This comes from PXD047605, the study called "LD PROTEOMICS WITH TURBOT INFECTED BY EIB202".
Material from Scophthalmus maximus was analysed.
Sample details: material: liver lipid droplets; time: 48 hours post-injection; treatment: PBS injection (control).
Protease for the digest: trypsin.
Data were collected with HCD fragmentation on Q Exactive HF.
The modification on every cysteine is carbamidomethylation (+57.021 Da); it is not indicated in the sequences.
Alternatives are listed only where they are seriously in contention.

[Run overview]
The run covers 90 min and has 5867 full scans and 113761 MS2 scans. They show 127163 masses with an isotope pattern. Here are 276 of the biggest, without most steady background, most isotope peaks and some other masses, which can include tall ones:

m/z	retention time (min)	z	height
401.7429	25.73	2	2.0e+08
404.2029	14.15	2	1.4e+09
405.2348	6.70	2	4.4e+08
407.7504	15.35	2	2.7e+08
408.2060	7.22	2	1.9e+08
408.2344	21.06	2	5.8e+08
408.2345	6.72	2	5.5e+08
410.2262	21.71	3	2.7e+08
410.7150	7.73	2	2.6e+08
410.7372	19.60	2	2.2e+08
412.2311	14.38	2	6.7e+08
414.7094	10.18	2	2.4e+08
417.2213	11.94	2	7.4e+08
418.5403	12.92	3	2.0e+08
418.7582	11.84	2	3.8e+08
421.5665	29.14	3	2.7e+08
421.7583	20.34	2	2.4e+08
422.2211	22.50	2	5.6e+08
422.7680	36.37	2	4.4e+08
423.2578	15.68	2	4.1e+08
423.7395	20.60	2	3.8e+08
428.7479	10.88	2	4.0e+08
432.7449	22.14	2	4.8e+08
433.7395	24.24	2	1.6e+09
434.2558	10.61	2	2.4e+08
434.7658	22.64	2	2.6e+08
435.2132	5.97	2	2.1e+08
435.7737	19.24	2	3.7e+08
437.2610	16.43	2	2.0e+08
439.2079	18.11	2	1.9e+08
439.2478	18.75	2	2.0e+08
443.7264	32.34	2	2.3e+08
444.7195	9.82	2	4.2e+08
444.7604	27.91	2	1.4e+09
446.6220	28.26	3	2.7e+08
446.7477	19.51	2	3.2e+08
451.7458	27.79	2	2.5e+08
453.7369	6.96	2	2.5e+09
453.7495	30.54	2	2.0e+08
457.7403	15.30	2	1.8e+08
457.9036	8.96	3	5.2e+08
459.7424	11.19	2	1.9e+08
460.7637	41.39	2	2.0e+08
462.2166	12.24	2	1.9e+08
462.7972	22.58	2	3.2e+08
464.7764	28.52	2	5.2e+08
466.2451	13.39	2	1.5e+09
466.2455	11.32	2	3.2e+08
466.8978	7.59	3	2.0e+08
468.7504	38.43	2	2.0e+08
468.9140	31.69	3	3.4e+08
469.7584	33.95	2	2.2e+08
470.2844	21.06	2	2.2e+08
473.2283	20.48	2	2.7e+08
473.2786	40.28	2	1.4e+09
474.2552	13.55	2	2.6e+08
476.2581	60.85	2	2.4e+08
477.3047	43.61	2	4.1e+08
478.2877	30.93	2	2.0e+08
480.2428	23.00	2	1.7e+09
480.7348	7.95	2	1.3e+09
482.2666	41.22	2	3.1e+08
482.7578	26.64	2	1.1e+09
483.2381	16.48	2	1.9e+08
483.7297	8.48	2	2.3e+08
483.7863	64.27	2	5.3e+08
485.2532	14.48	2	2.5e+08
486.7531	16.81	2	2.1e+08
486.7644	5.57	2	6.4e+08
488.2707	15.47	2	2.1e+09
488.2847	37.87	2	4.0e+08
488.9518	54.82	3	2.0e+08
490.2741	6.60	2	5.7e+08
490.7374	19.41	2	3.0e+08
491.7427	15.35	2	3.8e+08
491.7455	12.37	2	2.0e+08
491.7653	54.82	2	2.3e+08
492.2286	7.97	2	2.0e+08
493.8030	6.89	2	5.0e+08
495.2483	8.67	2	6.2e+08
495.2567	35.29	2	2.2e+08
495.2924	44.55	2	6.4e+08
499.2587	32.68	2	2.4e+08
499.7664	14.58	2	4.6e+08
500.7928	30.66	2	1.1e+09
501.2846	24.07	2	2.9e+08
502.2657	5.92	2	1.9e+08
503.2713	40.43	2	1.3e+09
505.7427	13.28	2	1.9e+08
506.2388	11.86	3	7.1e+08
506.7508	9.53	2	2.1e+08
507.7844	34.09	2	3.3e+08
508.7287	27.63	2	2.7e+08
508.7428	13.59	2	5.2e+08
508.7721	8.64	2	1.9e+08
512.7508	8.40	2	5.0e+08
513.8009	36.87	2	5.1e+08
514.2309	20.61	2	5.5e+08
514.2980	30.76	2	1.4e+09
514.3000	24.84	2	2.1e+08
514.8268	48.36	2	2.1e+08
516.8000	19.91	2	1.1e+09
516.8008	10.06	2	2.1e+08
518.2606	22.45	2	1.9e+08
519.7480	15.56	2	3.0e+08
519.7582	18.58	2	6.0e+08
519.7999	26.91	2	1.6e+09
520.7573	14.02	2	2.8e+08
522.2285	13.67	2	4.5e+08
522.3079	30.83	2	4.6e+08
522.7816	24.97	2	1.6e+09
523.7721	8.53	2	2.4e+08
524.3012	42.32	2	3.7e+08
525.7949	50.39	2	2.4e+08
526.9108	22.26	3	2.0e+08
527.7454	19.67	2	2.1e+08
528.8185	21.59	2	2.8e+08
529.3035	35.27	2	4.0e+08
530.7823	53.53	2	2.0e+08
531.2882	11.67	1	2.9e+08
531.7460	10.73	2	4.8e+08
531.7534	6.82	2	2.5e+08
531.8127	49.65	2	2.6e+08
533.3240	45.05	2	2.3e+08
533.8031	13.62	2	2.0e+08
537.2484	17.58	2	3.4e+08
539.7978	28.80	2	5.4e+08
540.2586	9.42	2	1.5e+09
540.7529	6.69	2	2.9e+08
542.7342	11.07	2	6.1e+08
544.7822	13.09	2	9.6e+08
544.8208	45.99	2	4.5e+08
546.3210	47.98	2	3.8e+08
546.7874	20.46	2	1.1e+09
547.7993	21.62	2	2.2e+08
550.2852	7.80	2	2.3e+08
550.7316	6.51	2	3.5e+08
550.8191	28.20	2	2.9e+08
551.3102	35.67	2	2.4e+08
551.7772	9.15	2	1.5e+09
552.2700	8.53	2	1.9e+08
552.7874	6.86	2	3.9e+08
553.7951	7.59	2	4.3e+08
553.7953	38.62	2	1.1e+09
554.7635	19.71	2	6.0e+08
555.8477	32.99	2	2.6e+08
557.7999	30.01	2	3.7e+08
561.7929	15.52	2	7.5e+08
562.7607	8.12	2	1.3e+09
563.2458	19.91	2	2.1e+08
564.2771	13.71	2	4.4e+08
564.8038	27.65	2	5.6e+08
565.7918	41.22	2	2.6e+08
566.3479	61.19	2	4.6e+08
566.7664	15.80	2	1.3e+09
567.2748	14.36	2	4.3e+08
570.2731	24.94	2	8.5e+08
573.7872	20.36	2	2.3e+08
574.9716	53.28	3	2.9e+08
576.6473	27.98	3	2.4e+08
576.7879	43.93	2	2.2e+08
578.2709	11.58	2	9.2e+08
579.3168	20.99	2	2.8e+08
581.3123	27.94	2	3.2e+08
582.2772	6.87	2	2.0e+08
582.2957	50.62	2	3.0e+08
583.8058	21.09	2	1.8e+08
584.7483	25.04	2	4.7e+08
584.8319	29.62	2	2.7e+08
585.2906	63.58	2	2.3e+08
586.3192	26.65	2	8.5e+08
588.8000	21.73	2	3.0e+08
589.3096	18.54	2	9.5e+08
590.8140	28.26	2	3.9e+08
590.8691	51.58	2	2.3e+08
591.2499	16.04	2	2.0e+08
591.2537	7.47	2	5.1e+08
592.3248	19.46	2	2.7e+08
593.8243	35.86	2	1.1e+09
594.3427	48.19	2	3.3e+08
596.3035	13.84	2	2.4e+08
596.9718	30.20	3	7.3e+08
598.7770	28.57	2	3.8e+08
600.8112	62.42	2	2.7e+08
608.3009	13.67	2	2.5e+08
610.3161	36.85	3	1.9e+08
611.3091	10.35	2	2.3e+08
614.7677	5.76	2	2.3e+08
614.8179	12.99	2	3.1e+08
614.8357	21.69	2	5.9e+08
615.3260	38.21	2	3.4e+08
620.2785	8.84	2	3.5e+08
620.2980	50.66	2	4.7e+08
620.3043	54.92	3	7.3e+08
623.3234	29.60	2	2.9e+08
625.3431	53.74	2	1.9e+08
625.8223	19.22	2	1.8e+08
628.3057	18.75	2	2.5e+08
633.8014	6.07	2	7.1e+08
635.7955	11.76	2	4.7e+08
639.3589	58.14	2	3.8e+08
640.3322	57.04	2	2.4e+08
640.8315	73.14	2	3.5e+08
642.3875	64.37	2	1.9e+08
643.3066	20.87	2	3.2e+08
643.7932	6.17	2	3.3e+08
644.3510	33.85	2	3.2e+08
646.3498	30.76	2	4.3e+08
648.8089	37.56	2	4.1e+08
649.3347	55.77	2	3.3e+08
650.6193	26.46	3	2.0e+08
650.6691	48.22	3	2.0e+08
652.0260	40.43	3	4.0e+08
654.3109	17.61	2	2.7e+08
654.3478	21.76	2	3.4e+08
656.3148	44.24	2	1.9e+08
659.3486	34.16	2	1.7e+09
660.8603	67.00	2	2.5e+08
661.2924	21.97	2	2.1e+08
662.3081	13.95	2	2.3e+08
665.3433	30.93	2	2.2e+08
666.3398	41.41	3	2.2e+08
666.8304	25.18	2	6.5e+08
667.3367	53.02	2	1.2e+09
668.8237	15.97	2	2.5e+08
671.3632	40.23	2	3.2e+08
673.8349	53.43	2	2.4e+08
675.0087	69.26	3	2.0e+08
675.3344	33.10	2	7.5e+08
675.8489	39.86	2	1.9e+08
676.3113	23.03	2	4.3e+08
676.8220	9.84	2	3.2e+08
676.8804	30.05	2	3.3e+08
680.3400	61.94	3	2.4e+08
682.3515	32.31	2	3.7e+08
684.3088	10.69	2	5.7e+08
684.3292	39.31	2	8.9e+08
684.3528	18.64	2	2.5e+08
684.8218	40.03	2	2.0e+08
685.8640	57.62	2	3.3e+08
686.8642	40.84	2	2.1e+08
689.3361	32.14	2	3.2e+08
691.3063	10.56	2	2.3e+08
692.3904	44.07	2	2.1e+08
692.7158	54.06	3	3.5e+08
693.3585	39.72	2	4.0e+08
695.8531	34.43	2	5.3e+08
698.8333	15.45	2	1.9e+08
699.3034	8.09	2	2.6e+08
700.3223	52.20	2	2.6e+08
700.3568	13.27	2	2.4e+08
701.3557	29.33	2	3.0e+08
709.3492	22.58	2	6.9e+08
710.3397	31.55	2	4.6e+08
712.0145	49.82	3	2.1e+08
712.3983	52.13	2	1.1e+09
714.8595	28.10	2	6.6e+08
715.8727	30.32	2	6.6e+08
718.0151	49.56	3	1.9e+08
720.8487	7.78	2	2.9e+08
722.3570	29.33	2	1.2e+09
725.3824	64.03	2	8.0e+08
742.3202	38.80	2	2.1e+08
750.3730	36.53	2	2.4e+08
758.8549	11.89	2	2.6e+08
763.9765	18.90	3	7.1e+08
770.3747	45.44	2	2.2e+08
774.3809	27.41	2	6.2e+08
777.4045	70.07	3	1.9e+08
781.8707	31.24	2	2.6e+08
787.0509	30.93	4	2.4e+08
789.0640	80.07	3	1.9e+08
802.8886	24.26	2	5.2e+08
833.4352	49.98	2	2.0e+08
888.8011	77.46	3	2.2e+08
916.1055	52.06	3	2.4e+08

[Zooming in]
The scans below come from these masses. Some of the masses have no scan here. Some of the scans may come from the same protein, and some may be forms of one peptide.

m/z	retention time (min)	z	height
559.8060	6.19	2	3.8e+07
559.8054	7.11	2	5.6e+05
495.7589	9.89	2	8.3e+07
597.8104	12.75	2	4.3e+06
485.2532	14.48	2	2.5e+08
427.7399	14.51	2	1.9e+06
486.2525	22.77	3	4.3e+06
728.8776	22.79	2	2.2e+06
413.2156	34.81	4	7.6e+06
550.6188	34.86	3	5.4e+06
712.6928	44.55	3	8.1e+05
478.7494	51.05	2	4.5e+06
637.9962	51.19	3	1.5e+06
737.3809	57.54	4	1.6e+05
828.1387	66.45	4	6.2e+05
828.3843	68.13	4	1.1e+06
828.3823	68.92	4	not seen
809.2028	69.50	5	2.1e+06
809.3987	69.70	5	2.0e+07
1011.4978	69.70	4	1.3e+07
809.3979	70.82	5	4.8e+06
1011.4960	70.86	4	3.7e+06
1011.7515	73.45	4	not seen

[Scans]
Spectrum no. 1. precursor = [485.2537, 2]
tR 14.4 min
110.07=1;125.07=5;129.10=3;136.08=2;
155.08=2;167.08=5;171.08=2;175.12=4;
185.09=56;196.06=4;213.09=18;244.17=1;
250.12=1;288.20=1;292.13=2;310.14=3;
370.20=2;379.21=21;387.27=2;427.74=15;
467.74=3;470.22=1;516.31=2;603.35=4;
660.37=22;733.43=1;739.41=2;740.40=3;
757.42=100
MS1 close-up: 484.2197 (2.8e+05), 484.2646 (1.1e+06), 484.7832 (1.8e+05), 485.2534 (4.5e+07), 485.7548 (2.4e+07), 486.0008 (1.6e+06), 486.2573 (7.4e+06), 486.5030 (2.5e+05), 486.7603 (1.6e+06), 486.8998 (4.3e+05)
Leading candidate: DPPGSEVIR (confident)
Annotation:
ion	m/z
y7+	757.42
a2+	185.09
y6+	660.37
y7++	379.21
b2+	213.09
y8++	427.74
y5+	603.35
y1+	175.12
b3+	310.14
y7-NH3+	740.40
b3-H2O+	292.13
y3+	387.27
y4+	516.31
y7-H2O+	739.41
PG internal	155.08
y2+	288.20
PGSEV internal	470.22

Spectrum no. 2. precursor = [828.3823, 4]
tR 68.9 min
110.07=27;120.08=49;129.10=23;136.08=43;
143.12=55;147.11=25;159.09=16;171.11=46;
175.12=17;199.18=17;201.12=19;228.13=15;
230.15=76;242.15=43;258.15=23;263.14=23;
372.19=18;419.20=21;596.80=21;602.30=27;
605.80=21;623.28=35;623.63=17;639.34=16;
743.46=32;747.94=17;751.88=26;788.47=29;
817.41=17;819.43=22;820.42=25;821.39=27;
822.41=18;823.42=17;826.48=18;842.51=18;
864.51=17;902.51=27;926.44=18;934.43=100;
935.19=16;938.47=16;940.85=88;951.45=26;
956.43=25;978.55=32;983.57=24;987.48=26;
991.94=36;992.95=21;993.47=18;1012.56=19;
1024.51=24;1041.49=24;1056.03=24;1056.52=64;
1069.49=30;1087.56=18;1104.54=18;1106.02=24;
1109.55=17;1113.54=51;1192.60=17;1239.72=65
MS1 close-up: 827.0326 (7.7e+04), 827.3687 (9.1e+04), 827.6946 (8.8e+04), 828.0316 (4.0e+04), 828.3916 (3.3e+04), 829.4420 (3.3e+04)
Leading candidate: AVAVGSLCDNIEVDPETGDLWLGCHPN(deam)GWK (leaning)
Annotation:
ion	m/z
y16++	934.43
a2+	143.12
b2+	171.11
b3+	242.15
y17++	991.94
y16+++	623.28
y9+	1069.49
y5+	602.30
y14++	821.39
H immonium	110.07
y1+	147.11
y18++	1041.49
GSL internal	258.15
y1-H2O+	129.10
y10+++	419.20
W immonium	159.09
AVG internal	228.13

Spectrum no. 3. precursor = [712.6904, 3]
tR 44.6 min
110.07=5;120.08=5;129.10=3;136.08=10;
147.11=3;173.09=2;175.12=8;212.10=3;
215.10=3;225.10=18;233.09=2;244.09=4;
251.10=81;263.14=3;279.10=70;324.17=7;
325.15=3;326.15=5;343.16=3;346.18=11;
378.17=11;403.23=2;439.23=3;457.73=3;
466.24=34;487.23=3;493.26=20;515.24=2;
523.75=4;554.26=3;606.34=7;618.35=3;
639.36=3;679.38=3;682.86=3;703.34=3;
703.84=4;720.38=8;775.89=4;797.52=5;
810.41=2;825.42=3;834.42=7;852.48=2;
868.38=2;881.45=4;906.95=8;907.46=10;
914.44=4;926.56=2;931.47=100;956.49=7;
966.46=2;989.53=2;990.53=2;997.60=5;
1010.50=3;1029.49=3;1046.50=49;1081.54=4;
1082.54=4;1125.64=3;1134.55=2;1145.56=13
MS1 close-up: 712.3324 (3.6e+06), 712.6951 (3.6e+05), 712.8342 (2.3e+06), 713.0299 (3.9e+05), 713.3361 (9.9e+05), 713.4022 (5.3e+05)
Leading candidate: SHVYVADLFDHNVHVLDR (fairly confident)
Annotation:
ion	m/z
b2+	225.10
Y immonium	136.08
y15++ isotope	907.46
y1+	175.12
y15++	906.95
b3+	324.17
y16++	956.49
H immonium	110.07
F immonium	120.08
y13++	775.89
y14++	825.42
y11++	682.86
y5+	639.36
b4+	487.23
y7+	852.48
y3+	403.23
y8+ isotope	990.53
y8+	989.53

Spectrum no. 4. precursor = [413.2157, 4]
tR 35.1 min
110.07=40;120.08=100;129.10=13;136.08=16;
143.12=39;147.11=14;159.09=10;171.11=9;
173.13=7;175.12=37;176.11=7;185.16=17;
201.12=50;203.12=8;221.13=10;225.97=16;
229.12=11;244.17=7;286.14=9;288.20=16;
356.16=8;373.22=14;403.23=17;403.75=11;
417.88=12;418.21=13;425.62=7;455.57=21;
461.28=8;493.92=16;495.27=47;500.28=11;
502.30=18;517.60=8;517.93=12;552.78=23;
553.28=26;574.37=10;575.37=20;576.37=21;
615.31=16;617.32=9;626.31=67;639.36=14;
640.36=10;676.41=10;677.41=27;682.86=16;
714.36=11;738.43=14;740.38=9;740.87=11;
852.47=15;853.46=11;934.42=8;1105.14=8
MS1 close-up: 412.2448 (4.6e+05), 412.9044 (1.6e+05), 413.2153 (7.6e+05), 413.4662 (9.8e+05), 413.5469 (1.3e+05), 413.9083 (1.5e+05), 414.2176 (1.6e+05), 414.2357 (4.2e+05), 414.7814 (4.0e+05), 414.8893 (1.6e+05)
Against scan 3, the neutral mass is about 486.22 Da lighter. Recurring here: that scan's y1+, y3+, y5+, y7+ and y11++.
Leading candidate: VADLFDHNVHVLDR (confident)
Annotation:
ion	m/z
F immonium	120.08
y10++	626.31
DL-CO internal	201.12
y8++	495.27
H immonium	110.07
a2+	143.12
y1+	175.12
y9++ isotope	553.28
y9++	552.78
y11+++	455.57
y4+	502.30
y3+	403.23
b11-H2O++	615.31
y11++	682.86
y12+++	493.92
y7+	852.47
y5+	639.36
y6+	738.43
y10+++ isotope	418.21
y13+++ isotope	517.93
y10+++	417.88
y12++ isotope	740.87
DL internal	229.12
y10-H2O++	617.32
b2+	171.11
b3+	286.14
y12++	740.38
y13+++	517.60

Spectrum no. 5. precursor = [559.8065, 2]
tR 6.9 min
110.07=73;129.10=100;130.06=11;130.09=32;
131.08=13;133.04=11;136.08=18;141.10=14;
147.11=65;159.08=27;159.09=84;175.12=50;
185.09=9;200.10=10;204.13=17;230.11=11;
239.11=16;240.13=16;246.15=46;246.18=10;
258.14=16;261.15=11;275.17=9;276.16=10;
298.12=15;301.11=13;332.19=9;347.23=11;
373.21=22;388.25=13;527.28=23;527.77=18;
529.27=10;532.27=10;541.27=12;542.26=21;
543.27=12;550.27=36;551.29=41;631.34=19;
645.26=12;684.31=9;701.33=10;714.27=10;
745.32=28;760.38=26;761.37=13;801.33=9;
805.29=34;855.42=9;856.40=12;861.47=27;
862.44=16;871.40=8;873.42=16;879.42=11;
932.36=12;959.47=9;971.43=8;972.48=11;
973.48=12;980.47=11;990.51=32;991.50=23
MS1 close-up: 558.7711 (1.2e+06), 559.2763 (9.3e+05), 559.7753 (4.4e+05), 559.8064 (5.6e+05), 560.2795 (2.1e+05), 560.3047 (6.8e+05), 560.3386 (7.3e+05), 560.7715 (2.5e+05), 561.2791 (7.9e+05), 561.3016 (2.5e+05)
Leading candidate: KEDNTLATVK (confident)
Annotation:
ion	m/z
y1-H2O+	129.10
y1+	147.11
precursor-NH3++	551.29
y1-NH3+	130.09
y9+	990.51
y8+	861.47
b2+	258.14
b2-H2O+	240.13
b8+	873.42
y9-NH3+	973.48
b8-NH3+	856.40
y3+	347.23
y2+	246.18
b8-H2O+	855.42
b6-NH3+	684.31

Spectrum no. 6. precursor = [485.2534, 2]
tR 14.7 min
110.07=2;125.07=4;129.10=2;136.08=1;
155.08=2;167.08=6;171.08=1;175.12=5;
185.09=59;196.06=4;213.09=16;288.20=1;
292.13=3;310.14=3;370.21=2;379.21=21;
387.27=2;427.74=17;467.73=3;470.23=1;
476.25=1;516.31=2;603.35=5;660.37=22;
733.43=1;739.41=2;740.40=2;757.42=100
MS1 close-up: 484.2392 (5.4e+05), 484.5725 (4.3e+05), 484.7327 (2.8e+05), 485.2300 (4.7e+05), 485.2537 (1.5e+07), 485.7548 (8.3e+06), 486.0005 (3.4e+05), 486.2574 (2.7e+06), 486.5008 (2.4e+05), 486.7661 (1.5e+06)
Same precursor as scan 1 and at about the same time. Recurring here: scan 1's y2+, y3+, y4+, y5+, y6+, y7+, y7++ and y8++.
Leading candidate: DPPGSEVIR (confident)
Annotation:
ion	m/z
y7+	757.42
a2+	185.09
y6+	660.37
y7++	379.21
y8++	427.74
b2+	213.09
y1+	175.12
y5+	603.35
b3+	310.14
b3-H2O+	292.13
PG internal	155.08
y3+	387.27
y7-NH3+	740.40
y4+	516.31
y7-H2O+	739.41
y7-H2O++	370.21
PGSEV internal	470.23
precursor-H2O++	476.25
y2+	288.20

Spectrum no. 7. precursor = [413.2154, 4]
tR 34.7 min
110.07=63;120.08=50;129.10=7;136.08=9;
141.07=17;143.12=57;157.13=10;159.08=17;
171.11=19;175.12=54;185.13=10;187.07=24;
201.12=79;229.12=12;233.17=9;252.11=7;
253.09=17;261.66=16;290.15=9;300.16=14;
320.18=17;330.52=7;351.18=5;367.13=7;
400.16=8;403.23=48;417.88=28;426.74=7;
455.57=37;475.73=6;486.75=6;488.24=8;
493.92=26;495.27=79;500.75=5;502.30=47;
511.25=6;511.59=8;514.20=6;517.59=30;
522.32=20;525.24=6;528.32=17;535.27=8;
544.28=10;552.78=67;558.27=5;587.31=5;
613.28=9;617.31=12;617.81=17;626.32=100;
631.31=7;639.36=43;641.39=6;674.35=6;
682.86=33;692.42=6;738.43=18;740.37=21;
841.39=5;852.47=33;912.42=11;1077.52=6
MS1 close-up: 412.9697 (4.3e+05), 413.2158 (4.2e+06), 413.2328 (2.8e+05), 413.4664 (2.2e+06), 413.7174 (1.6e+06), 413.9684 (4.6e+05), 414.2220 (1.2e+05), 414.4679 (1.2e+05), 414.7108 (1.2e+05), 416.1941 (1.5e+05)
Same precursor as scan 4 and at about the same time. The peaks in common include scan 4's y9++, y10++, y10+++, y11++, y11+++, y12++, y12+++ and y13+++.
Leading candidate: VADLFDHNVHVLDR (confident)
Annotation:
ion	m/z
y10++	626.32
DL-CO internal	201.12
y8++	495.27
y9++	552.78
H immonium	110.07
a2+	143.12
y1+	175.12
F immonium	120.08
y3+	403.23
y4+	502.30
y5+	639.36
y11+++	455.57
y7+	852.47
y11++	682.86
y13+++	517.59
y10+++	417.88
y12+++	493.92
AD internal	187.07
y12++	740.37
b2+	171.11
y6+	738.43
y5++	320.18
DH internal	253.09
y10-NH3++	617.81
AD-CO internal	159.08
ADL internal	300.16
DL internal	229.12
y10-H2O++	617.31
b8+	912.42
y2+	290.15
FDH internal	400.16
y7++	426.74
HN internal	252.11
y8+++	330.52
DHN internal	367.13
y8-NH3++	486.75
y11-NH3++	674.35
FDHN internal	514.20
HNV internal	351.18

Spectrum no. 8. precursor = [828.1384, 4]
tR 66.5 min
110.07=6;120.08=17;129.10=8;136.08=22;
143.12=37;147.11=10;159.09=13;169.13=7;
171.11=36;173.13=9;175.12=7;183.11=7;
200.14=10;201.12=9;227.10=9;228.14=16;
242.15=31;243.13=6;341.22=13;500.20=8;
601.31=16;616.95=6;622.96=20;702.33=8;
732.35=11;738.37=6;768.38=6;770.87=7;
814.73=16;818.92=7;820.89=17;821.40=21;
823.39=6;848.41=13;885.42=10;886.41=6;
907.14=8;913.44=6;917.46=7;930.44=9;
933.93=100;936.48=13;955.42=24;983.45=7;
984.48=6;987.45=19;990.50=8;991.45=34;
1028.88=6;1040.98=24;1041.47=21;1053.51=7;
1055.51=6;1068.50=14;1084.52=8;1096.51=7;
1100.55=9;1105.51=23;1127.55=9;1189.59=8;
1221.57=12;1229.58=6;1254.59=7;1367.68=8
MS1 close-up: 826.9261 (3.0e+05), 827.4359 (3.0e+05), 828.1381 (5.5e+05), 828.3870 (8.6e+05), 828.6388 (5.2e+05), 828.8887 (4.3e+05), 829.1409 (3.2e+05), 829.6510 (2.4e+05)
Leading candidate: AVAVGSLCDNIEVDPETGDLWLGCHPNGWK (confident)
Annotation:
ion	m/z
y16++	933.93
a2+	143.12
b2+	171.11
y17++	991.45
b3+	242.15
y8+	955.42
y18++	1040.98
y19++	1105.51
y14++ isotope	821.40
y16+++	622.96
b10+	987.45
y14++	820.89
y5+	601.31
NI internal	228.14
y9+	1068.50
W immonium	159.09
b4+	341.22
y15++	885.42
NI-CO internal	200.14
y1+	147.11
PE internal	227.10
SL-CO internal	173.13
SL internal	201.12
b11+	1100.55
PETGD internal	500.20
y1-H2O+	129.10
y11+	1367.68
y19-H2O++	1096.51
SL-H2O internal	183.11
y10+	1254.59
b12+	1229.58
IE internal	243.13
H immonium	110.07
y6+	738.37

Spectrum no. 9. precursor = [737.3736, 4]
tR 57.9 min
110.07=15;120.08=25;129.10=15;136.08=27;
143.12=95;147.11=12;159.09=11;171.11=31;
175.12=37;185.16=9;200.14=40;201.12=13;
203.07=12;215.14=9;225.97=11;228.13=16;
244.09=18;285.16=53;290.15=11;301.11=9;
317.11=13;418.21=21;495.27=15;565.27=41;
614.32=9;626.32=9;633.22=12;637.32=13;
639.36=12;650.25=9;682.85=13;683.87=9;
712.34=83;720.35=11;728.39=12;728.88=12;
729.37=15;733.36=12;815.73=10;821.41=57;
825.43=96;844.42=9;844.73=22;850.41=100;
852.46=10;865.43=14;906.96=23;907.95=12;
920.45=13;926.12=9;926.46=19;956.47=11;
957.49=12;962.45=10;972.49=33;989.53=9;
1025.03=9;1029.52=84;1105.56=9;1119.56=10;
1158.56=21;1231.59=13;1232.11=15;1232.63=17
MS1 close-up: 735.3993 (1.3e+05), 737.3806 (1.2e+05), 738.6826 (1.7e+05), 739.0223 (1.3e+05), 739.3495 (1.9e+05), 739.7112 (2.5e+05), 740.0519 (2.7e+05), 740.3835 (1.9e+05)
Against scan 3, the neutral mass is about 810.42 Da heavier. The peaks in common include that scan's y1+, y5+, y7+, y8+, y11++, y14++ and y15++.
Leading candidate: GINISPDNSHVYVADLFDHNVHVLDR (fairly confident)
Annotation:
ion	m/z
y22+++	850.41
y14++	825.43
a2+	143.12
y21+++	821.41
b3+	285.16
IN-CO internal	200.14
y1+	175.12
y8-NH3+	972.49
b2+	171.11
Y immonium	136.08
F immonium	120.08
y15++	906.96
y24+++ isotope	926.46
IN internal	228.13
H immonium	110.07
y8++	495.27
IS internal	201.12
DNS internal	317.11
y11++	682.85
y21++	1231.59
y5+	639.36
y2+	290.15
b22+++	815.73
y7+	852.46
y24+++	926.12
y8+	989.53
y17++	1025.03
y10++	626.32

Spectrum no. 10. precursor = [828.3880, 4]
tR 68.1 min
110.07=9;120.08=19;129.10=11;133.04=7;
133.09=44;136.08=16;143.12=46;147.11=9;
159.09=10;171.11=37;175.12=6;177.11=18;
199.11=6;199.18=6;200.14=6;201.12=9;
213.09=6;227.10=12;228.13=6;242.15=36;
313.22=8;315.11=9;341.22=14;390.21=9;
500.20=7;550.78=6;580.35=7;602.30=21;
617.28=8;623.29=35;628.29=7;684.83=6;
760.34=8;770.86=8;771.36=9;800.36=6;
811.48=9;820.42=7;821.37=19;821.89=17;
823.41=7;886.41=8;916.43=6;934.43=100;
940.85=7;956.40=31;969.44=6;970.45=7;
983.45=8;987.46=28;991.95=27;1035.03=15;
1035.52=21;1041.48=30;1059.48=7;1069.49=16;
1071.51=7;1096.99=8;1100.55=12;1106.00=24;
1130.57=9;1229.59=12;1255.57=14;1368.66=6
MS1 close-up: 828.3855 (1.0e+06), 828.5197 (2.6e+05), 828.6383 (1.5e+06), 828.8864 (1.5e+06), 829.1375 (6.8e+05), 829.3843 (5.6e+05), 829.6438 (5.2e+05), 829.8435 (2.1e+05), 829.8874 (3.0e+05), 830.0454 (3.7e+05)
Against scan 8, this peptide measures about 1.00 Da heavier. The peaks in common include scan 8's b2+, b3+, b4+, b10+, b11+, b12+ and y1+. Shifted by that mass: that scan's y5+ to 602.30, y8+ to 956.40, y9+ to 1069.49, y10+ to 1255.57, y11+ to 1368.66.
Leading candidate: AVAVGSLCDNIEVDPETGDLWLGCHPN(deam)GWK (fairly confident)
Annotation:
ion	m/z
y16++	934.43
a2+	143.12
b2+	171.11
b3+	242.15
y16+++	623.29
y8+	956.40
y18++	1041.48
b10+	987.46
y17++	991.95
y19++	1106.00
y5+	602.30
y14++	821.37
y9+	1069.49
b4+	341.22
y10+	1255.57
b12+	1229.59
PE internal	227.10
b11+	1100.55
y1-H2O+	129.10
W immonium	159.09
y13++ isotope	771.36
SL internal	201.12
y3+	390.21
y1+	147.11
H immonium	110.07
a4+	313.22
y19-H2O++	1096.99
y13++	770.86
y10++	628.29
PETGD internal	500.20
b7-H2O+	580.35
C(cam) immonium	133.04
b10-NH3+	970.45
b10-H2O+	969.44
y11+	1368.66
PE-CO internal	199.11
y11++	684.83
NI-CO internal	200.14
DP internal	213.09
NI internal	228.13

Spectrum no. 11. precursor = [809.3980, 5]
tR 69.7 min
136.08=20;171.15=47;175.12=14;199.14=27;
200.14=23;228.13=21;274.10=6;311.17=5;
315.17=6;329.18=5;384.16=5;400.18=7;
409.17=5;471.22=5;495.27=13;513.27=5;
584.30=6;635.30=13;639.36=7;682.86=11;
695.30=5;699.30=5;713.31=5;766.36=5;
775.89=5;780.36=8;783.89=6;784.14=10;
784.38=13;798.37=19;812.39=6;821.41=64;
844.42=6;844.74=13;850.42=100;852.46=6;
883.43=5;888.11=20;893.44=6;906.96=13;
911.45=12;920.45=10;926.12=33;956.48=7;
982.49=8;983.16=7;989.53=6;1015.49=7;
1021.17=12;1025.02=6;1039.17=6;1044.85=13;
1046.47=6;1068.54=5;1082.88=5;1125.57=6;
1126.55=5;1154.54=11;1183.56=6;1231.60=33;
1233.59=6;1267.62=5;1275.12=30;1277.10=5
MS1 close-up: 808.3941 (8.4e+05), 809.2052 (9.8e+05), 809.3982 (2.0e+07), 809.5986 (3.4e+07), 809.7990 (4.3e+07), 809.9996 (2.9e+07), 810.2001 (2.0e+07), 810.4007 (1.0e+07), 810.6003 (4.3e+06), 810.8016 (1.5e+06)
Relative to scan 9, the neutral mass is about 1096.49 Da heavier. Shared peaks include scan 9's y8++, y11++, y15++, y17++, y21++, y21+++, y22+++ and y24+++. Moved by the same mass: that scan's b2+ to 1267.62 (b12+ here).
Leading candidate: VVSEGYYLAN(deam)GINISPDNSHVYVADLFDHNVHVLDR (fairly confident)
Annotation:
ion	m/z
y22+++	850.42
y21+++	821.41
a2+	171.15
y21++	1231.60
y24+++	926.12
y22++	1275.12
b2+	199.14
IN-CO internal	200.14
IN internal	228.13
Y immonium	136.08
y23+++	888.11
b7+	798.37
y1+	175.12
y15++	906.96
y8++	495.27
b6+	635.30
y28+++	1044.85
y27+++	1021.17
b8+	911.45
b11+	1154.54
y11++	682.86
b9+	982.49
b7-H2O+	780.36
N(deam)GIN internal	400.18
y5+	639.36
y16++	956.48
y7+	852.46
SEG internal	274.10
NIS internal	315.17
y8+	989.53
y17++	1025.02
b8-H2O+	893.44
y19++	1125.57
GYY internal	384.16
y13++	775.89
y5-H2O++	311.17
y18++	1068.54
b12+	1267.62

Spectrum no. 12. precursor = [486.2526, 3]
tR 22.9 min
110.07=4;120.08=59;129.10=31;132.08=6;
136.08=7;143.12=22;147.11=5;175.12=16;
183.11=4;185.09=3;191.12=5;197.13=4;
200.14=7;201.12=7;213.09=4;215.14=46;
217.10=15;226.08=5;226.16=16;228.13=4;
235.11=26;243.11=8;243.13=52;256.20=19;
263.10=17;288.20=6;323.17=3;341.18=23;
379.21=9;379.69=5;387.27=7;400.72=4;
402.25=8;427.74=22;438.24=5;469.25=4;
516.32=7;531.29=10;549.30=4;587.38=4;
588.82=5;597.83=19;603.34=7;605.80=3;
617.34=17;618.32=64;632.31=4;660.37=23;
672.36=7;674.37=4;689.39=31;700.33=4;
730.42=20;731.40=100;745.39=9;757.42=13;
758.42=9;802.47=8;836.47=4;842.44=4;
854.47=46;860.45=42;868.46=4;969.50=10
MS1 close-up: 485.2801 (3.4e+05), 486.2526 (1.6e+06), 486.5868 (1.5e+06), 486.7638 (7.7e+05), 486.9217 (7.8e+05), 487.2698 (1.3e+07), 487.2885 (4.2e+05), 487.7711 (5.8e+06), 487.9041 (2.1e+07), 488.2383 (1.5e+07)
Relative to scan 1, this peptide measures about 487.24 Da heavier. Shared peaks include that scan's y2+, y3+, y4+, y5+, y6+, y7+, y7++ and y8++. Shifted by that mass: scan 1's b2+ to 700.33 (b6+ here).
Leading candidate: FDPKDPPGSEVIR (confident)
Annotation:
ion	m/z
F immonium	120.08
y8+	854.47
a2+	235.11
DPK internal	341.18
y6+	660.37
y8++	427.74
y11++	597.83
b2+	263.10
y1+	175.12
y7+	757.42
y9+	969.50
y7++	379.21
y4+	516.32
y5+	603.34
y3+	387.27
y2+	288.20
y11-H2O++	588.82
PKDP internal	438.24
y8-H2O+	836.47
y10++	549.30
b6+	700.33

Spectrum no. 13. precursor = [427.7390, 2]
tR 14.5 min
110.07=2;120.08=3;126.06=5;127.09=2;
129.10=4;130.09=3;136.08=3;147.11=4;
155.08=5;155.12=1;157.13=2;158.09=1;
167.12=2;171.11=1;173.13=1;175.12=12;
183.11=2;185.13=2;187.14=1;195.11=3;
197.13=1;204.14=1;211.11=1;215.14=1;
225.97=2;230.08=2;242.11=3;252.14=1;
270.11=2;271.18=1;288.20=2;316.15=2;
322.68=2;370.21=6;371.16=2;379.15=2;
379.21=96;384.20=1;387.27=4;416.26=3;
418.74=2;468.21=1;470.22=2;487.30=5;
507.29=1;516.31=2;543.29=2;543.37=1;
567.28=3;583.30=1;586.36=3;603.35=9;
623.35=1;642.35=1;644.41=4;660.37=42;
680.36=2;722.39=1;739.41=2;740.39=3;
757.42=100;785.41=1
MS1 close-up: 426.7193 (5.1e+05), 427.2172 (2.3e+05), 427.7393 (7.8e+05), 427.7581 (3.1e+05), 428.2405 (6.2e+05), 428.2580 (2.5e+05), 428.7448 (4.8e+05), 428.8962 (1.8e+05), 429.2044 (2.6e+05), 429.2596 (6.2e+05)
Compared with scan 6, the neutral mass is about 115.03 Da lighter. The peaks in common include that scan's y1+, y2+, y3+, y4+, y5+, y6+, y7+ and y7++. Shifted by that mass: that scan's b3+ to 195.11 (b2+ here).
Leading candidate: PPGSEVIR (confident)
Annotation:
ion	m/z
y7+	757.42
y7++	379.21
y6+	660.37
y1+	175.12
y5+	603.35
y7-H2O++	370.21
PG internal	155.08
y3+	387.27
y7-NH3+	740.39
b2+	195.11
PGS internal	242.11
b6+	567.28
y4+	516.31
PG-CO internal	127.09
a2+	167.12
b7+	680.36
PGSEV internal	470.22
y2+	288.20
precursor-H2O++	418.74
y7-H2O+	739.41
PGSE internal	371.16
SEV internal	316.15
y1-NH3+	158.09
b5+	468.21
y6-H2O+	642.35
b3+	252.14
y2-NH3+	271.18
PGSEVI internal	583.30

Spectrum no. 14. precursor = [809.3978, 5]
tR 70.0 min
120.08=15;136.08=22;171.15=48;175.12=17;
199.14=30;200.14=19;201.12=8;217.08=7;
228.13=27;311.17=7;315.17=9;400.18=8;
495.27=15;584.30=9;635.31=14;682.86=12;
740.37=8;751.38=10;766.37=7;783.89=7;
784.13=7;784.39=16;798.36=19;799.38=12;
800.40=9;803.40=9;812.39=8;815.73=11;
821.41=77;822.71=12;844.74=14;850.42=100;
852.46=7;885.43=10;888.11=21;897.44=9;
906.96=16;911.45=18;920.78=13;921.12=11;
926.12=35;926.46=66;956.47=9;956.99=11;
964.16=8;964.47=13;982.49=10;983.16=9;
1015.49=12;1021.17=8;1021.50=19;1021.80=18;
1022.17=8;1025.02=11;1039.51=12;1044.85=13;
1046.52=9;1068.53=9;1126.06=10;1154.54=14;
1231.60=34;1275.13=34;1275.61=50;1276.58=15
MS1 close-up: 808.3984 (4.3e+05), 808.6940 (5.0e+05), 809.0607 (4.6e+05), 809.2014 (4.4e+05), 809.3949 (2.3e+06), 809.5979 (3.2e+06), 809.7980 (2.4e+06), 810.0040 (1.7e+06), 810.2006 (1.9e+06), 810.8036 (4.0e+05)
The same precursor as scan 11 and at about the same time. Shared peaks include scan 11's y21++, y21+++, y22++, y22+++, y23+++, y24+++, y27+++ and y28+++.
Leading candidate: VVSEGYYLAN(deam)GINISPDNSHVYVADLFDHNVHVLDR (fairly confident) / VVSEGYYLANGIN(deam)ISPDNSHVYVADLFDHNVHVLDR (doubtful)
The site of the modification is ambiguous.
Annotation (best match):
ion	m/z
y22+++	850.42
y21+++	821.41
y24+++ isotope	926.46
a2+	171.15
y24+++	926.12
y21++	1231.60
y22++	1275.13
b2+	199.14
IN internal	228.13
Y immonium	136.08
y23+++	888.11
b7+	798.36
IN-CO internal	200.14
y27+++ isotope	1021.50
b8+	911.45
y1+	175.12
y15++	906.96
F immonium	120.08
y8++	495.27
b6+	635.31
b11+	1154.54
y28+++	1044.85
b9-H2O+	964.47
y11++	682.86
y17++	1025.02
b9+	982.49
y18++	1068.53
NIS internal	315.17
y12++	740.37
y27+++	1021.17
N(deam)GIN internal	400.18
IS internal	201.12
y5-H2O++	311.17
y7+	852.46
SE internal	217.08

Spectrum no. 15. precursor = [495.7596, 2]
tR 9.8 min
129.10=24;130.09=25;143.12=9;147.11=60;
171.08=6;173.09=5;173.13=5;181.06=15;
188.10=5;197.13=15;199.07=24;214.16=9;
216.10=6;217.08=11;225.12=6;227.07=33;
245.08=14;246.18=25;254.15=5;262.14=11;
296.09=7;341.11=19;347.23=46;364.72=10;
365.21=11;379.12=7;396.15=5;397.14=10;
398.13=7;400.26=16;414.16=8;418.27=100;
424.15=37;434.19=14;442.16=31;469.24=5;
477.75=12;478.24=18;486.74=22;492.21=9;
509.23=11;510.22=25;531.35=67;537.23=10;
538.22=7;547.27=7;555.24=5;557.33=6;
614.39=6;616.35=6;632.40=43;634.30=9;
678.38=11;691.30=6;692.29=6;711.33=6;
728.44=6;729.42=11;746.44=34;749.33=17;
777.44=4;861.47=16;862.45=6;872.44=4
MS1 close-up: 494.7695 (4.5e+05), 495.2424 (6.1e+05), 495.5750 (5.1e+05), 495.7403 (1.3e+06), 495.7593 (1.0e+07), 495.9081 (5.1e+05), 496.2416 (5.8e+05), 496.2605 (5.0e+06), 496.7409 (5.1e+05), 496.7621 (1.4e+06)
Against scan 5, the neutral mass is about 128.09 Da lighter. The peaks in common include scan 5's y1+, y2+, y3+ and y8+.
Leading candidate: EDNTLATVK (confident)
Annotation:
ion	m/z
y4+	418.27
y5+	531.35
y1+	147.11
y3+	347.23
y6+	632.40
y7+	746.44
b2-H2O+	227.07
b4-H2O+	442.16
y1-NH3+	130.09
y2+	246.18
y1-H2O+	129.10
b3-H2O+	341.11
y8+	861.47
y4-H2O+	400.26
b2+	245.08
y7-NH3+	729.42
y7-NH3++	365.21
a2+	217.08
y7-H2O++	364.72
NT internal	216.10
y6-H2O+	614.39
b5-H2O+	555.24
NT-CO internal	188.10
AT internal	173.09

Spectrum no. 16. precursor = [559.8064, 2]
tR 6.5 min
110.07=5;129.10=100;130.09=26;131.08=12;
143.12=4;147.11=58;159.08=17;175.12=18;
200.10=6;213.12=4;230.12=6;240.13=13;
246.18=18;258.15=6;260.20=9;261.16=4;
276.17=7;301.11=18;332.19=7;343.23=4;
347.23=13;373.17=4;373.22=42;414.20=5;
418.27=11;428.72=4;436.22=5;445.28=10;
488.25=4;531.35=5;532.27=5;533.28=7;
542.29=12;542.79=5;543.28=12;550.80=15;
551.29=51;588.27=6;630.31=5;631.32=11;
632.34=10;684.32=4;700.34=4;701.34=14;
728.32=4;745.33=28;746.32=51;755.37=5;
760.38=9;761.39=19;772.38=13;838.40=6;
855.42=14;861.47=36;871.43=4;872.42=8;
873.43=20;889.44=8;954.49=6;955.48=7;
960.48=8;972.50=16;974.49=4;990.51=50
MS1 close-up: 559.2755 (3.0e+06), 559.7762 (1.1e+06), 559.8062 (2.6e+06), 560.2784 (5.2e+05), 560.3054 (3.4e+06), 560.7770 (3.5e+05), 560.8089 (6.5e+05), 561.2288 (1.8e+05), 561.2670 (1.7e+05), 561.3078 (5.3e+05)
Same precursor as scan 5 and at about the same time. Recurring here: scan 5's b2+, b8+, y1+, y2+, y3+, y8+ and y9+.
Leading candidate: KEDNTLATVK (confident)
Annotation:
ion	m/z
y1-H2O+	129.10
y1+	147.11
precursor-NH3++	551.29
y9+	990.51
y8+	861.47
y1-NH3+	130.09
b8+	873.43
y2+	246.18
b9+	972.50
precursor-H2O++	550.80
b6+	701.34
b8-H2O+	855.42
b2-H2O+	240.13
b7+	772.38
y3+	347.23
y4+	418.27
b9-NH3+	955.48
b9-H2O+	954.49
b2+	258.15
b5+	588.27
y5+	531.35
b3+	373.17
b6-NH3+	684.32

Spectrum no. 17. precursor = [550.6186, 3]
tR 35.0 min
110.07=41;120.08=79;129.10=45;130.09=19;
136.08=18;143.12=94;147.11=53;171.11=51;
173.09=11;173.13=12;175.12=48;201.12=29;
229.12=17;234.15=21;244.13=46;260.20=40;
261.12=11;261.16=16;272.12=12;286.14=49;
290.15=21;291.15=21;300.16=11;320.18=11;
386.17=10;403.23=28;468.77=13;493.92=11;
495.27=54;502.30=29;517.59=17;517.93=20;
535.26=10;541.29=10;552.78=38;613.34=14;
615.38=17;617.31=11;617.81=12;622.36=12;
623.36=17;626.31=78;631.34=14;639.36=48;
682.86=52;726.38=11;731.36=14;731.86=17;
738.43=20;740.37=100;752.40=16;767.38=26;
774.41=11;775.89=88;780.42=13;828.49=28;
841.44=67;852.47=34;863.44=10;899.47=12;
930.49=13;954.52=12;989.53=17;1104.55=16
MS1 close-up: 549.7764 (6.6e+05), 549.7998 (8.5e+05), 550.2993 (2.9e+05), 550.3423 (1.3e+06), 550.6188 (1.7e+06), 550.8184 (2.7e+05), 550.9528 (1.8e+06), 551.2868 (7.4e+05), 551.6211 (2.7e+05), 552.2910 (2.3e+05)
Same neutral mass as scan 4, in a different charge state and at about the same time. The peaks in common include that scan's y7+, y8++, y9++, y10++, y11++, y12++, y12+++ and y13+++.
Leading candidate: VADLFDHNVHVLDR (confident)
Annotation:
ion	m/z
y12++	740.37
a2+	143.12
y13++	775.89
F immonium	120.08
y10++	626.31
y8++	495.27
y11++	682.86
b2+	171.11
b3+	286.14
y5+	639.36
y1+	175.12
H immonium	110.07
y9++	552.78
y7+	852.47
y4+	502.30
DL-CO internal	201.12
y3+	403.23
y13-NH3++	767.38
y6+	738.43
y13+++ isotope	517.93
DL internal	229.12
y13+++	517.59
y8+	989.53
y12-NH3++	731.86
y9+	1104.55
LF internal	261.16
y12-H2O++	731.36
y10-NH3++	617.81
y10-H2O++	617.31
y12+++	493.92
ADL internal	300.16
y5++	320.18

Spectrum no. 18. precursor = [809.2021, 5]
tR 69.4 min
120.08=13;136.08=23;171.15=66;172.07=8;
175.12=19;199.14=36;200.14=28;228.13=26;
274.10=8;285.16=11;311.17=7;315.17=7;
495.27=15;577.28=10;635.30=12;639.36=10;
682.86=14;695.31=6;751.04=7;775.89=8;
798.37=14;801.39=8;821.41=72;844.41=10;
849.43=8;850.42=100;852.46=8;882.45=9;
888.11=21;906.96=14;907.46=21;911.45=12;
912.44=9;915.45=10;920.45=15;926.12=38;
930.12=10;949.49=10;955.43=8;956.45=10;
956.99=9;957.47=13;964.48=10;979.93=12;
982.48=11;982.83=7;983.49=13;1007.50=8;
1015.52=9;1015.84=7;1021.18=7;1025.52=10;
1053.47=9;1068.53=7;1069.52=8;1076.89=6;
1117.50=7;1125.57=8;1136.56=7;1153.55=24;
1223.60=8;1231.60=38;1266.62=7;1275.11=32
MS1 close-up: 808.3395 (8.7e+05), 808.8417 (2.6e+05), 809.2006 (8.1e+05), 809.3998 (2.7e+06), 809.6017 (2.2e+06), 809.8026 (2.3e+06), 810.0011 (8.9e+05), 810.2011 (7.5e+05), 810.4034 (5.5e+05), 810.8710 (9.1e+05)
Relative to scan 14, the neutral mass is about 0.98 Da lighter. Shared peaks include scan 14's y15++, y18++, y21++, y21+++, y22++, y22+++, y23+++ and y24+++. Moved by the same mass: that scan's b11+ to 1153.55.
Leading candidate: VVSEGYYLANGINISPDNSHVYVADLFDHNVHVLDR (confident)
Annotation:
ion	m/z
y22+++	850.42
y21+++	821.41
a2+	171.15
y24+++	926.12
y21++	1231.60
b2+	199.14
y22++	1275.11
IN-CO internal	200.14
IN internal	228.13
b11+	1153.55
Y immonium	136.08
y23+++	888.11
y1+	175.12
y8++	495.27
y15++	906.96
y11++	682.86
b7+	798.37
F immonium	120.08
b9+ isotope	983.49
b8+	911.45
b6+	635.30
NGI internal	285.16
b9+	982.48
b9-H2O+	964.48
y5+	639.36
SEG internal	274.10
y13++	775.89
y19++	1125.57
NG internal	172.07
y7+	852.46
y5-H2O++	311.17
y18++	1068.53
NIS internal	315.17
b12+	1266.62
y26+++	982.83
y30+++	1136.56

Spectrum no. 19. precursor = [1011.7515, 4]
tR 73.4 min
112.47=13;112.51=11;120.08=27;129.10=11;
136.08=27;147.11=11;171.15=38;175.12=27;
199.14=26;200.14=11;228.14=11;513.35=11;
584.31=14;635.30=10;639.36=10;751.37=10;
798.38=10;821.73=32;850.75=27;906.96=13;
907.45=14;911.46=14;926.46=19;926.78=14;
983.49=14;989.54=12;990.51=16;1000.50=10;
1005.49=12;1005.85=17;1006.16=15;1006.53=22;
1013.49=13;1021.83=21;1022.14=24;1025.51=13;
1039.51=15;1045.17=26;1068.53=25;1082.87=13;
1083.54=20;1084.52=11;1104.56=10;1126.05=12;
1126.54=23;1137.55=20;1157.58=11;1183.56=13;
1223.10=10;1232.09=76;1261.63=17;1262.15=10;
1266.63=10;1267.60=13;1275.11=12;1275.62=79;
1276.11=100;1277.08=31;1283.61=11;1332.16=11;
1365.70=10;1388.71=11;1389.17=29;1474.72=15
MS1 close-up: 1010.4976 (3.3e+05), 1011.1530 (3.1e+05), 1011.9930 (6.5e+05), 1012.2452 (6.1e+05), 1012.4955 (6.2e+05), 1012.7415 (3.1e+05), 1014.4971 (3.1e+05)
Leading candidate: VVSEGYYLANGINISPDN(deam)SHVYVADLFDHNVHVLDR picked at isotope +1 (tentative) / VVSEGYYLANGINISPDNSHVYVADLFDHN(deam)VHVLDR picked at isotope +1 (tentative)
Annotation (best match):
ion	m/z
y22++	1275.62
y21++	1232.09
a2+	171.15
y21+++	821.73
y24++	1389.17
Y immonium	136.08
y22+++	850.75
y1+	175.12
F immonium	120.08
b2+	199.14
y18++	1068.53
y19++ isotope	1126.54
y24+++	926.46
b8+	911.46
y20++	1183.56
y15++	906.96
y19++	1126.05
y8+	989.54
IN internal	228.14
IN-CO internal	200.14
y23++	1332.16
y21-H2O++	1223.10
b7+	798.38
b12+	1266.63
y9+	1104.56
b6+	635.30
y5+	639.36

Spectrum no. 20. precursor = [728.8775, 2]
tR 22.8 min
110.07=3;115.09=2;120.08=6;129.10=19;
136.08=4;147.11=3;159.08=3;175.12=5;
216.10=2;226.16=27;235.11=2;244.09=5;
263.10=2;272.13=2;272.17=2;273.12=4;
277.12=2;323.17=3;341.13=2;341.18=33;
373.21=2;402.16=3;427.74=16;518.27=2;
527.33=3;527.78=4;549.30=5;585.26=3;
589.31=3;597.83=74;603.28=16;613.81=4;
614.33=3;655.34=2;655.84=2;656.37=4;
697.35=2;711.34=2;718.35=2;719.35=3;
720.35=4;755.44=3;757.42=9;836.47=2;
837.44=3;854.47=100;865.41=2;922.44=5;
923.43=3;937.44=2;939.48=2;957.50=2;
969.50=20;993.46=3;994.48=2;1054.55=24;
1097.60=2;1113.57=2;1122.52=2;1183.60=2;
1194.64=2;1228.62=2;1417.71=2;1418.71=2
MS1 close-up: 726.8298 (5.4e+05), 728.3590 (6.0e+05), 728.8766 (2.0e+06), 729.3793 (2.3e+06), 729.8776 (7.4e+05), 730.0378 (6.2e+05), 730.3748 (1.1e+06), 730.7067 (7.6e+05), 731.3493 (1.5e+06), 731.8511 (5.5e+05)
Same neutral mass as scan 12, at another charge and at about the same time. The peaks in common include scan 12's b2+, y1+, y7+, y8+, y8++, y9+, y10++ and y11++.
Leading candidate: FDPKDPPGSEVIR (confident)
Annotation:
ion	m/z
y8+	854.47
y11++	597.83
DPK internal	341.18
PK internal	226.16
y9+	969.50
y8++	427.74
b5+	603.28
y7+	757.42
F immonium	120.08
y10++	549.30
y1+	175.12
y11-NH3++	589.31
b9-H2O+	923.43
b5-H2O+	585.26
y8-NH3+	837.44
y8-H2O+	836.47
y12++ isotope	655.84
y10+	1097.60
y11+	1194.64
y12++	655.34
b2+	263.10
a2+	235.11

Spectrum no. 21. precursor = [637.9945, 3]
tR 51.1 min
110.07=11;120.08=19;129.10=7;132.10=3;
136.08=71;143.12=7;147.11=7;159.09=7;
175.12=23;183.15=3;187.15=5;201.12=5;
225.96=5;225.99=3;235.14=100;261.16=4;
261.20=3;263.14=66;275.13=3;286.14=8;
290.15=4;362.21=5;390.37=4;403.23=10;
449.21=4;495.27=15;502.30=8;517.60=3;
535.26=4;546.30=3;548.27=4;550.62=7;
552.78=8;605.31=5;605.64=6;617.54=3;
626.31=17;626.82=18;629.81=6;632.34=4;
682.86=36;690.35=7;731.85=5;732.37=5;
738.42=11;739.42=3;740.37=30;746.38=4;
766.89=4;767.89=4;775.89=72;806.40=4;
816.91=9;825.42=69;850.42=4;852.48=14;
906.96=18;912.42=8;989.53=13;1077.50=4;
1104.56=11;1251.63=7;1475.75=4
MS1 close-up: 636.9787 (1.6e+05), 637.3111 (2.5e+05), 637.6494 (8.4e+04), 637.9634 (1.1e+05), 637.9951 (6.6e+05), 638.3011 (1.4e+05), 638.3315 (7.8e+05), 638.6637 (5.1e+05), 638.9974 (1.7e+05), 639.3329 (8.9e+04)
Relative to scan 3, this peptide measures about 224.09 Da lighter. Recurring here: scan 3's y1+, y3+, y7+, y8+, y11++, y13++, y14++ and y15++. Shifted by that mass: scan 3's b4+ to 263.14 (b2+ here).
Leading candidate: VYVADLFDHNVHVLDR (confident)
Annotation:
ion	m/z
a2+	235.14
y13++	775.89
Y immonium	136.08
y14++	825.42
b2+	263.14
y11++	682.86
y12++	740.37
y1+	175.12
F immonium	120.08
y15++	906.96
y10++	626.31
y8++	495.27
y7+	852.48
y8+	989.53
H immonium	110.07
y9+	1104.56
y6+	738.42
y3+	403.23
y14-NH3++	816.91
y4+	502.30
y9++	552.78
VAD internal	286.14
y10+	1251.63
y14+++	550.62
b3+	362.21
y12-NH3++	731.85
y13-H2O++	766.89
b13-H2O++	746.38
y2+	290.15
LF internal	261.16
b5+	548.27
y13+++	517.60

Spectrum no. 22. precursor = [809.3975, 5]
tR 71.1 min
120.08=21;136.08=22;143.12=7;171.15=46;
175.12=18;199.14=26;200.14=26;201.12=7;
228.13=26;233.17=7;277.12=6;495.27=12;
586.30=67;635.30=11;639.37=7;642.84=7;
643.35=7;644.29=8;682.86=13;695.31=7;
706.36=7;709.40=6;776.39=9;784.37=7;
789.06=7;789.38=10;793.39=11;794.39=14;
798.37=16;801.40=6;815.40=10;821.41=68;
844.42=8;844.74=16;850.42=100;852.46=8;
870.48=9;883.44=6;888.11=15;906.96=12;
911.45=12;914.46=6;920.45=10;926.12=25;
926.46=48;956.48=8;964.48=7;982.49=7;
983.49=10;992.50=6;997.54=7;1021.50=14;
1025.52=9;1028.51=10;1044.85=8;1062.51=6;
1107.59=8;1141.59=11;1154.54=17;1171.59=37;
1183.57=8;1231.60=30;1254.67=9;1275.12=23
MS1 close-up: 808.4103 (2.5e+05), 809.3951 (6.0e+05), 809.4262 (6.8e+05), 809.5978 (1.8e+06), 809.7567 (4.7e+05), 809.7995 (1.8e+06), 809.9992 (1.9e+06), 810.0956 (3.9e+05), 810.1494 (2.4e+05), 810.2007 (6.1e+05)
Same precursor as scan 14. The peaks in common include that scan's y15++, y21++, y21+++, y22++, y22+++, y23+++, y24+++ and y28+++.
Leading candidate: VVSEGYYLAN(deam)GINISPDNSHVYVADLFDHNVHVLDR (fairly confident)
Annotation:
ion	m/z
y22+++	850.42
y21+++	821.41
y24+++ isotope	926.46
a2+	171.15
y21++	1231.60
b2+	199.14
IN-CO internal	200.14
IN internal	228.13
y24+++	926.12
y22++	1275.12
Y immonium	136.08
F immonium	120.08
y1+	175.12
b11+	1154.54
b7+	798.37
y23+++	888.11
y11++	682.86
b8+	911.45
y8++	495.27
y15++	906.96
b6+	635.30
y16++	956.48
y7+	852.46
y28+++	1044.85
y20+++	789.06
IS internal	201.12
b9-H2O+	964.48
b9+	982.49
y5+	639.37

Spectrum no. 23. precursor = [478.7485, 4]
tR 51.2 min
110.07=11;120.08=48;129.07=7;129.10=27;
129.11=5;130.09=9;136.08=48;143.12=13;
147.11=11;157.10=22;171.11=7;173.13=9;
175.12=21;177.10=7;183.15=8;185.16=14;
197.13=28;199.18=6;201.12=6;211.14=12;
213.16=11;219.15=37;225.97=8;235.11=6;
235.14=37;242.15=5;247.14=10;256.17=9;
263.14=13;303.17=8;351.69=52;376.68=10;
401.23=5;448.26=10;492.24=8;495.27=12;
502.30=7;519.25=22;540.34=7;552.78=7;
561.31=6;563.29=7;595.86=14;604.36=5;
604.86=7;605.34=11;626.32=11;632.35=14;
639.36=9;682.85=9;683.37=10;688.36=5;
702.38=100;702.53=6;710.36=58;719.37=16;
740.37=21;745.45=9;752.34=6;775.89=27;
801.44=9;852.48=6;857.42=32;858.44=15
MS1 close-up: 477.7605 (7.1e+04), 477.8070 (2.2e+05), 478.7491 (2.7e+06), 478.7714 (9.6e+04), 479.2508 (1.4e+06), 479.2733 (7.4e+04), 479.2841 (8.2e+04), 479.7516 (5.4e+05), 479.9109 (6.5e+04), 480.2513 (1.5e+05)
Same neutral mass as scan 21, in a different charge state and at about the same time. Recurring here: scan 21's y4+, y7+, y8++, y9++, y10++, y11++, y12++ and y13++.
Leading candidate: VYVADLFDHNVHVLDR (confident)
Annotation:
ion	m/z
F immonium	120.08
Y immonium	136.08
a2+	235.14
y13++	775.89
y1+	175.12
y12++	740.37
b2+	263.14
y8++	495.27
y10++	626.32
H immonium	110.07
y5+	639.36
y11++	682.85
y4+	502.30
y9++	552.78
y7+	852.48
R immonium	129.11

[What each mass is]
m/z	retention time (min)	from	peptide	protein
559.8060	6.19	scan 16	KEDNTLATVK	Protein kinase domain-containing protein (A0A6A4TLH4)
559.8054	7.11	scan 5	KEDNTLATVK	Protein kinase domain-containing protein (A0A6A4TLH4)
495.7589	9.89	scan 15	EDNTLATVK	Protein kinase domain-containing protein (A0A6A4TLH4)
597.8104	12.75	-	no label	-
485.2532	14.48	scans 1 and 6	DPPGSEVIR	Protein kinase domain-containing protein (A0A6A4TLH4)
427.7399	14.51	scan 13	PPGSEVIR	Protein kinase domain-containing protein (A0A6A4TLH4)
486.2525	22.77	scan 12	FDPKDPPGSEVIR	Protein kinase domain-containing protein (A0A6A4TLH4)
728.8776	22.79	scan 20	FDPKDPPGSEVIR	Protein kinase domain-containing protein (A0A6A4TLH4)
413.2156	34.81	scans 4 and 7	VADLFDHNVHVLDR	Protein kinase domain-containing protein (A0A6A4TLH4)
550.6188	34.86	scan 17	VADLFDHNVHVLDR	Protein kinase domain-containing protein (A0A6A4TLH4)
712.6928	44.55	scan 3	SHVYVADLFDHNVHVLDR	Protein kinase domain-containing protein (A0A6A4TLH4)
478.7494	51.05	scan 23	VYVADLFDHNVHVLDR	Protein kinase domain-containing protein (A0A6A4TLH4)
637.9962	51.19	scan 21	VYVADLFDHNVHVLDR	Protein kinase domain-containing protein (A0A6A4TLH4)
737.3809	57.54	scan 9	GINISPDNSHVYVADLFDHNVHVLDR	Protein kinase domain-containing protein (A0A6A4TLH4)
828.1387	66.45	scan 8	AVAVGSLCDNIEVDPETGDLWLGCHPNGWK	Protein kinase domain-containing protein (A0A6A4TLH4)
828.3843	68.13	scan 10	AVAVGSLCDNIEVDPETGDLWLGCHPN(deam)GWK	Protein kinase domain-containing protein (A0A6A4TLH4)
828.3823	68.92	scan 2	AVAVGSLCDNIEVDPETGDLWLGCHPN(deam)GWK (uncertain)	Protein kinase domain-containing protein (A0A6A4TLH4), if the peptide is right
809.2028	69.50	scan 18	VVSEGYYLANGINISPDNSHVYVADLFDHNVHVLDR	Protein kinase domain-containing protein (A0A6A4TLH4)
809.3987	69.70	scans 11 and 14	VVSEGYYLAN(deam)GINISPDNSHVYVADLFDHNVHVLDR	Protein kinase domain-containing protein (A0A6A4TLH4)
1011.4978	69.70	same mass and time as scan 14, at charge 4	VVSEGYYLAN(deam)GINISPDNSHVYVADLFDHNVHVLDR (site uncertain)	Protein kinase domain-containing protein (A0A6A4TLH4)
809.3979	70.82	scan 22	VVSEGYYLAN(deam)GINISPDNSHVYVADLFDHNVHVLDR	Protein kinase domain-containing protein (A0A6A4TLH4)
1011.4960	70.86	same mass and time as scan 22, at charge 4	VVSEGYYLAN(deam)GINISPDNSHVYVADLFDHNVHVLDR	Protein kinase domain-containing protein (A0A6A4TLH4)
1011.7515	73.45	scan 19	VVSEGYYLANGINISPDN(deam)SHVYVADLFDHNVHVLDR picked at isotope +1 (uncertain)	Protein kinase domain-containing protein (A0A6A4TLH4)

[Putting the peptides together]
- Scans 1, 3, 4, 5, 6, 7, 8, 9, 10, 11, 12, 13, 14, 15, 16, 17, 18, 19, 20, 21, 22 and 23: 11 peptides of Protein kinase domain-containing protein (F2P81_001827, A0A6A4TLH4). These scans cover residues 655-730 and 734-746 of its 847 residues. Scan 2 may belong here too.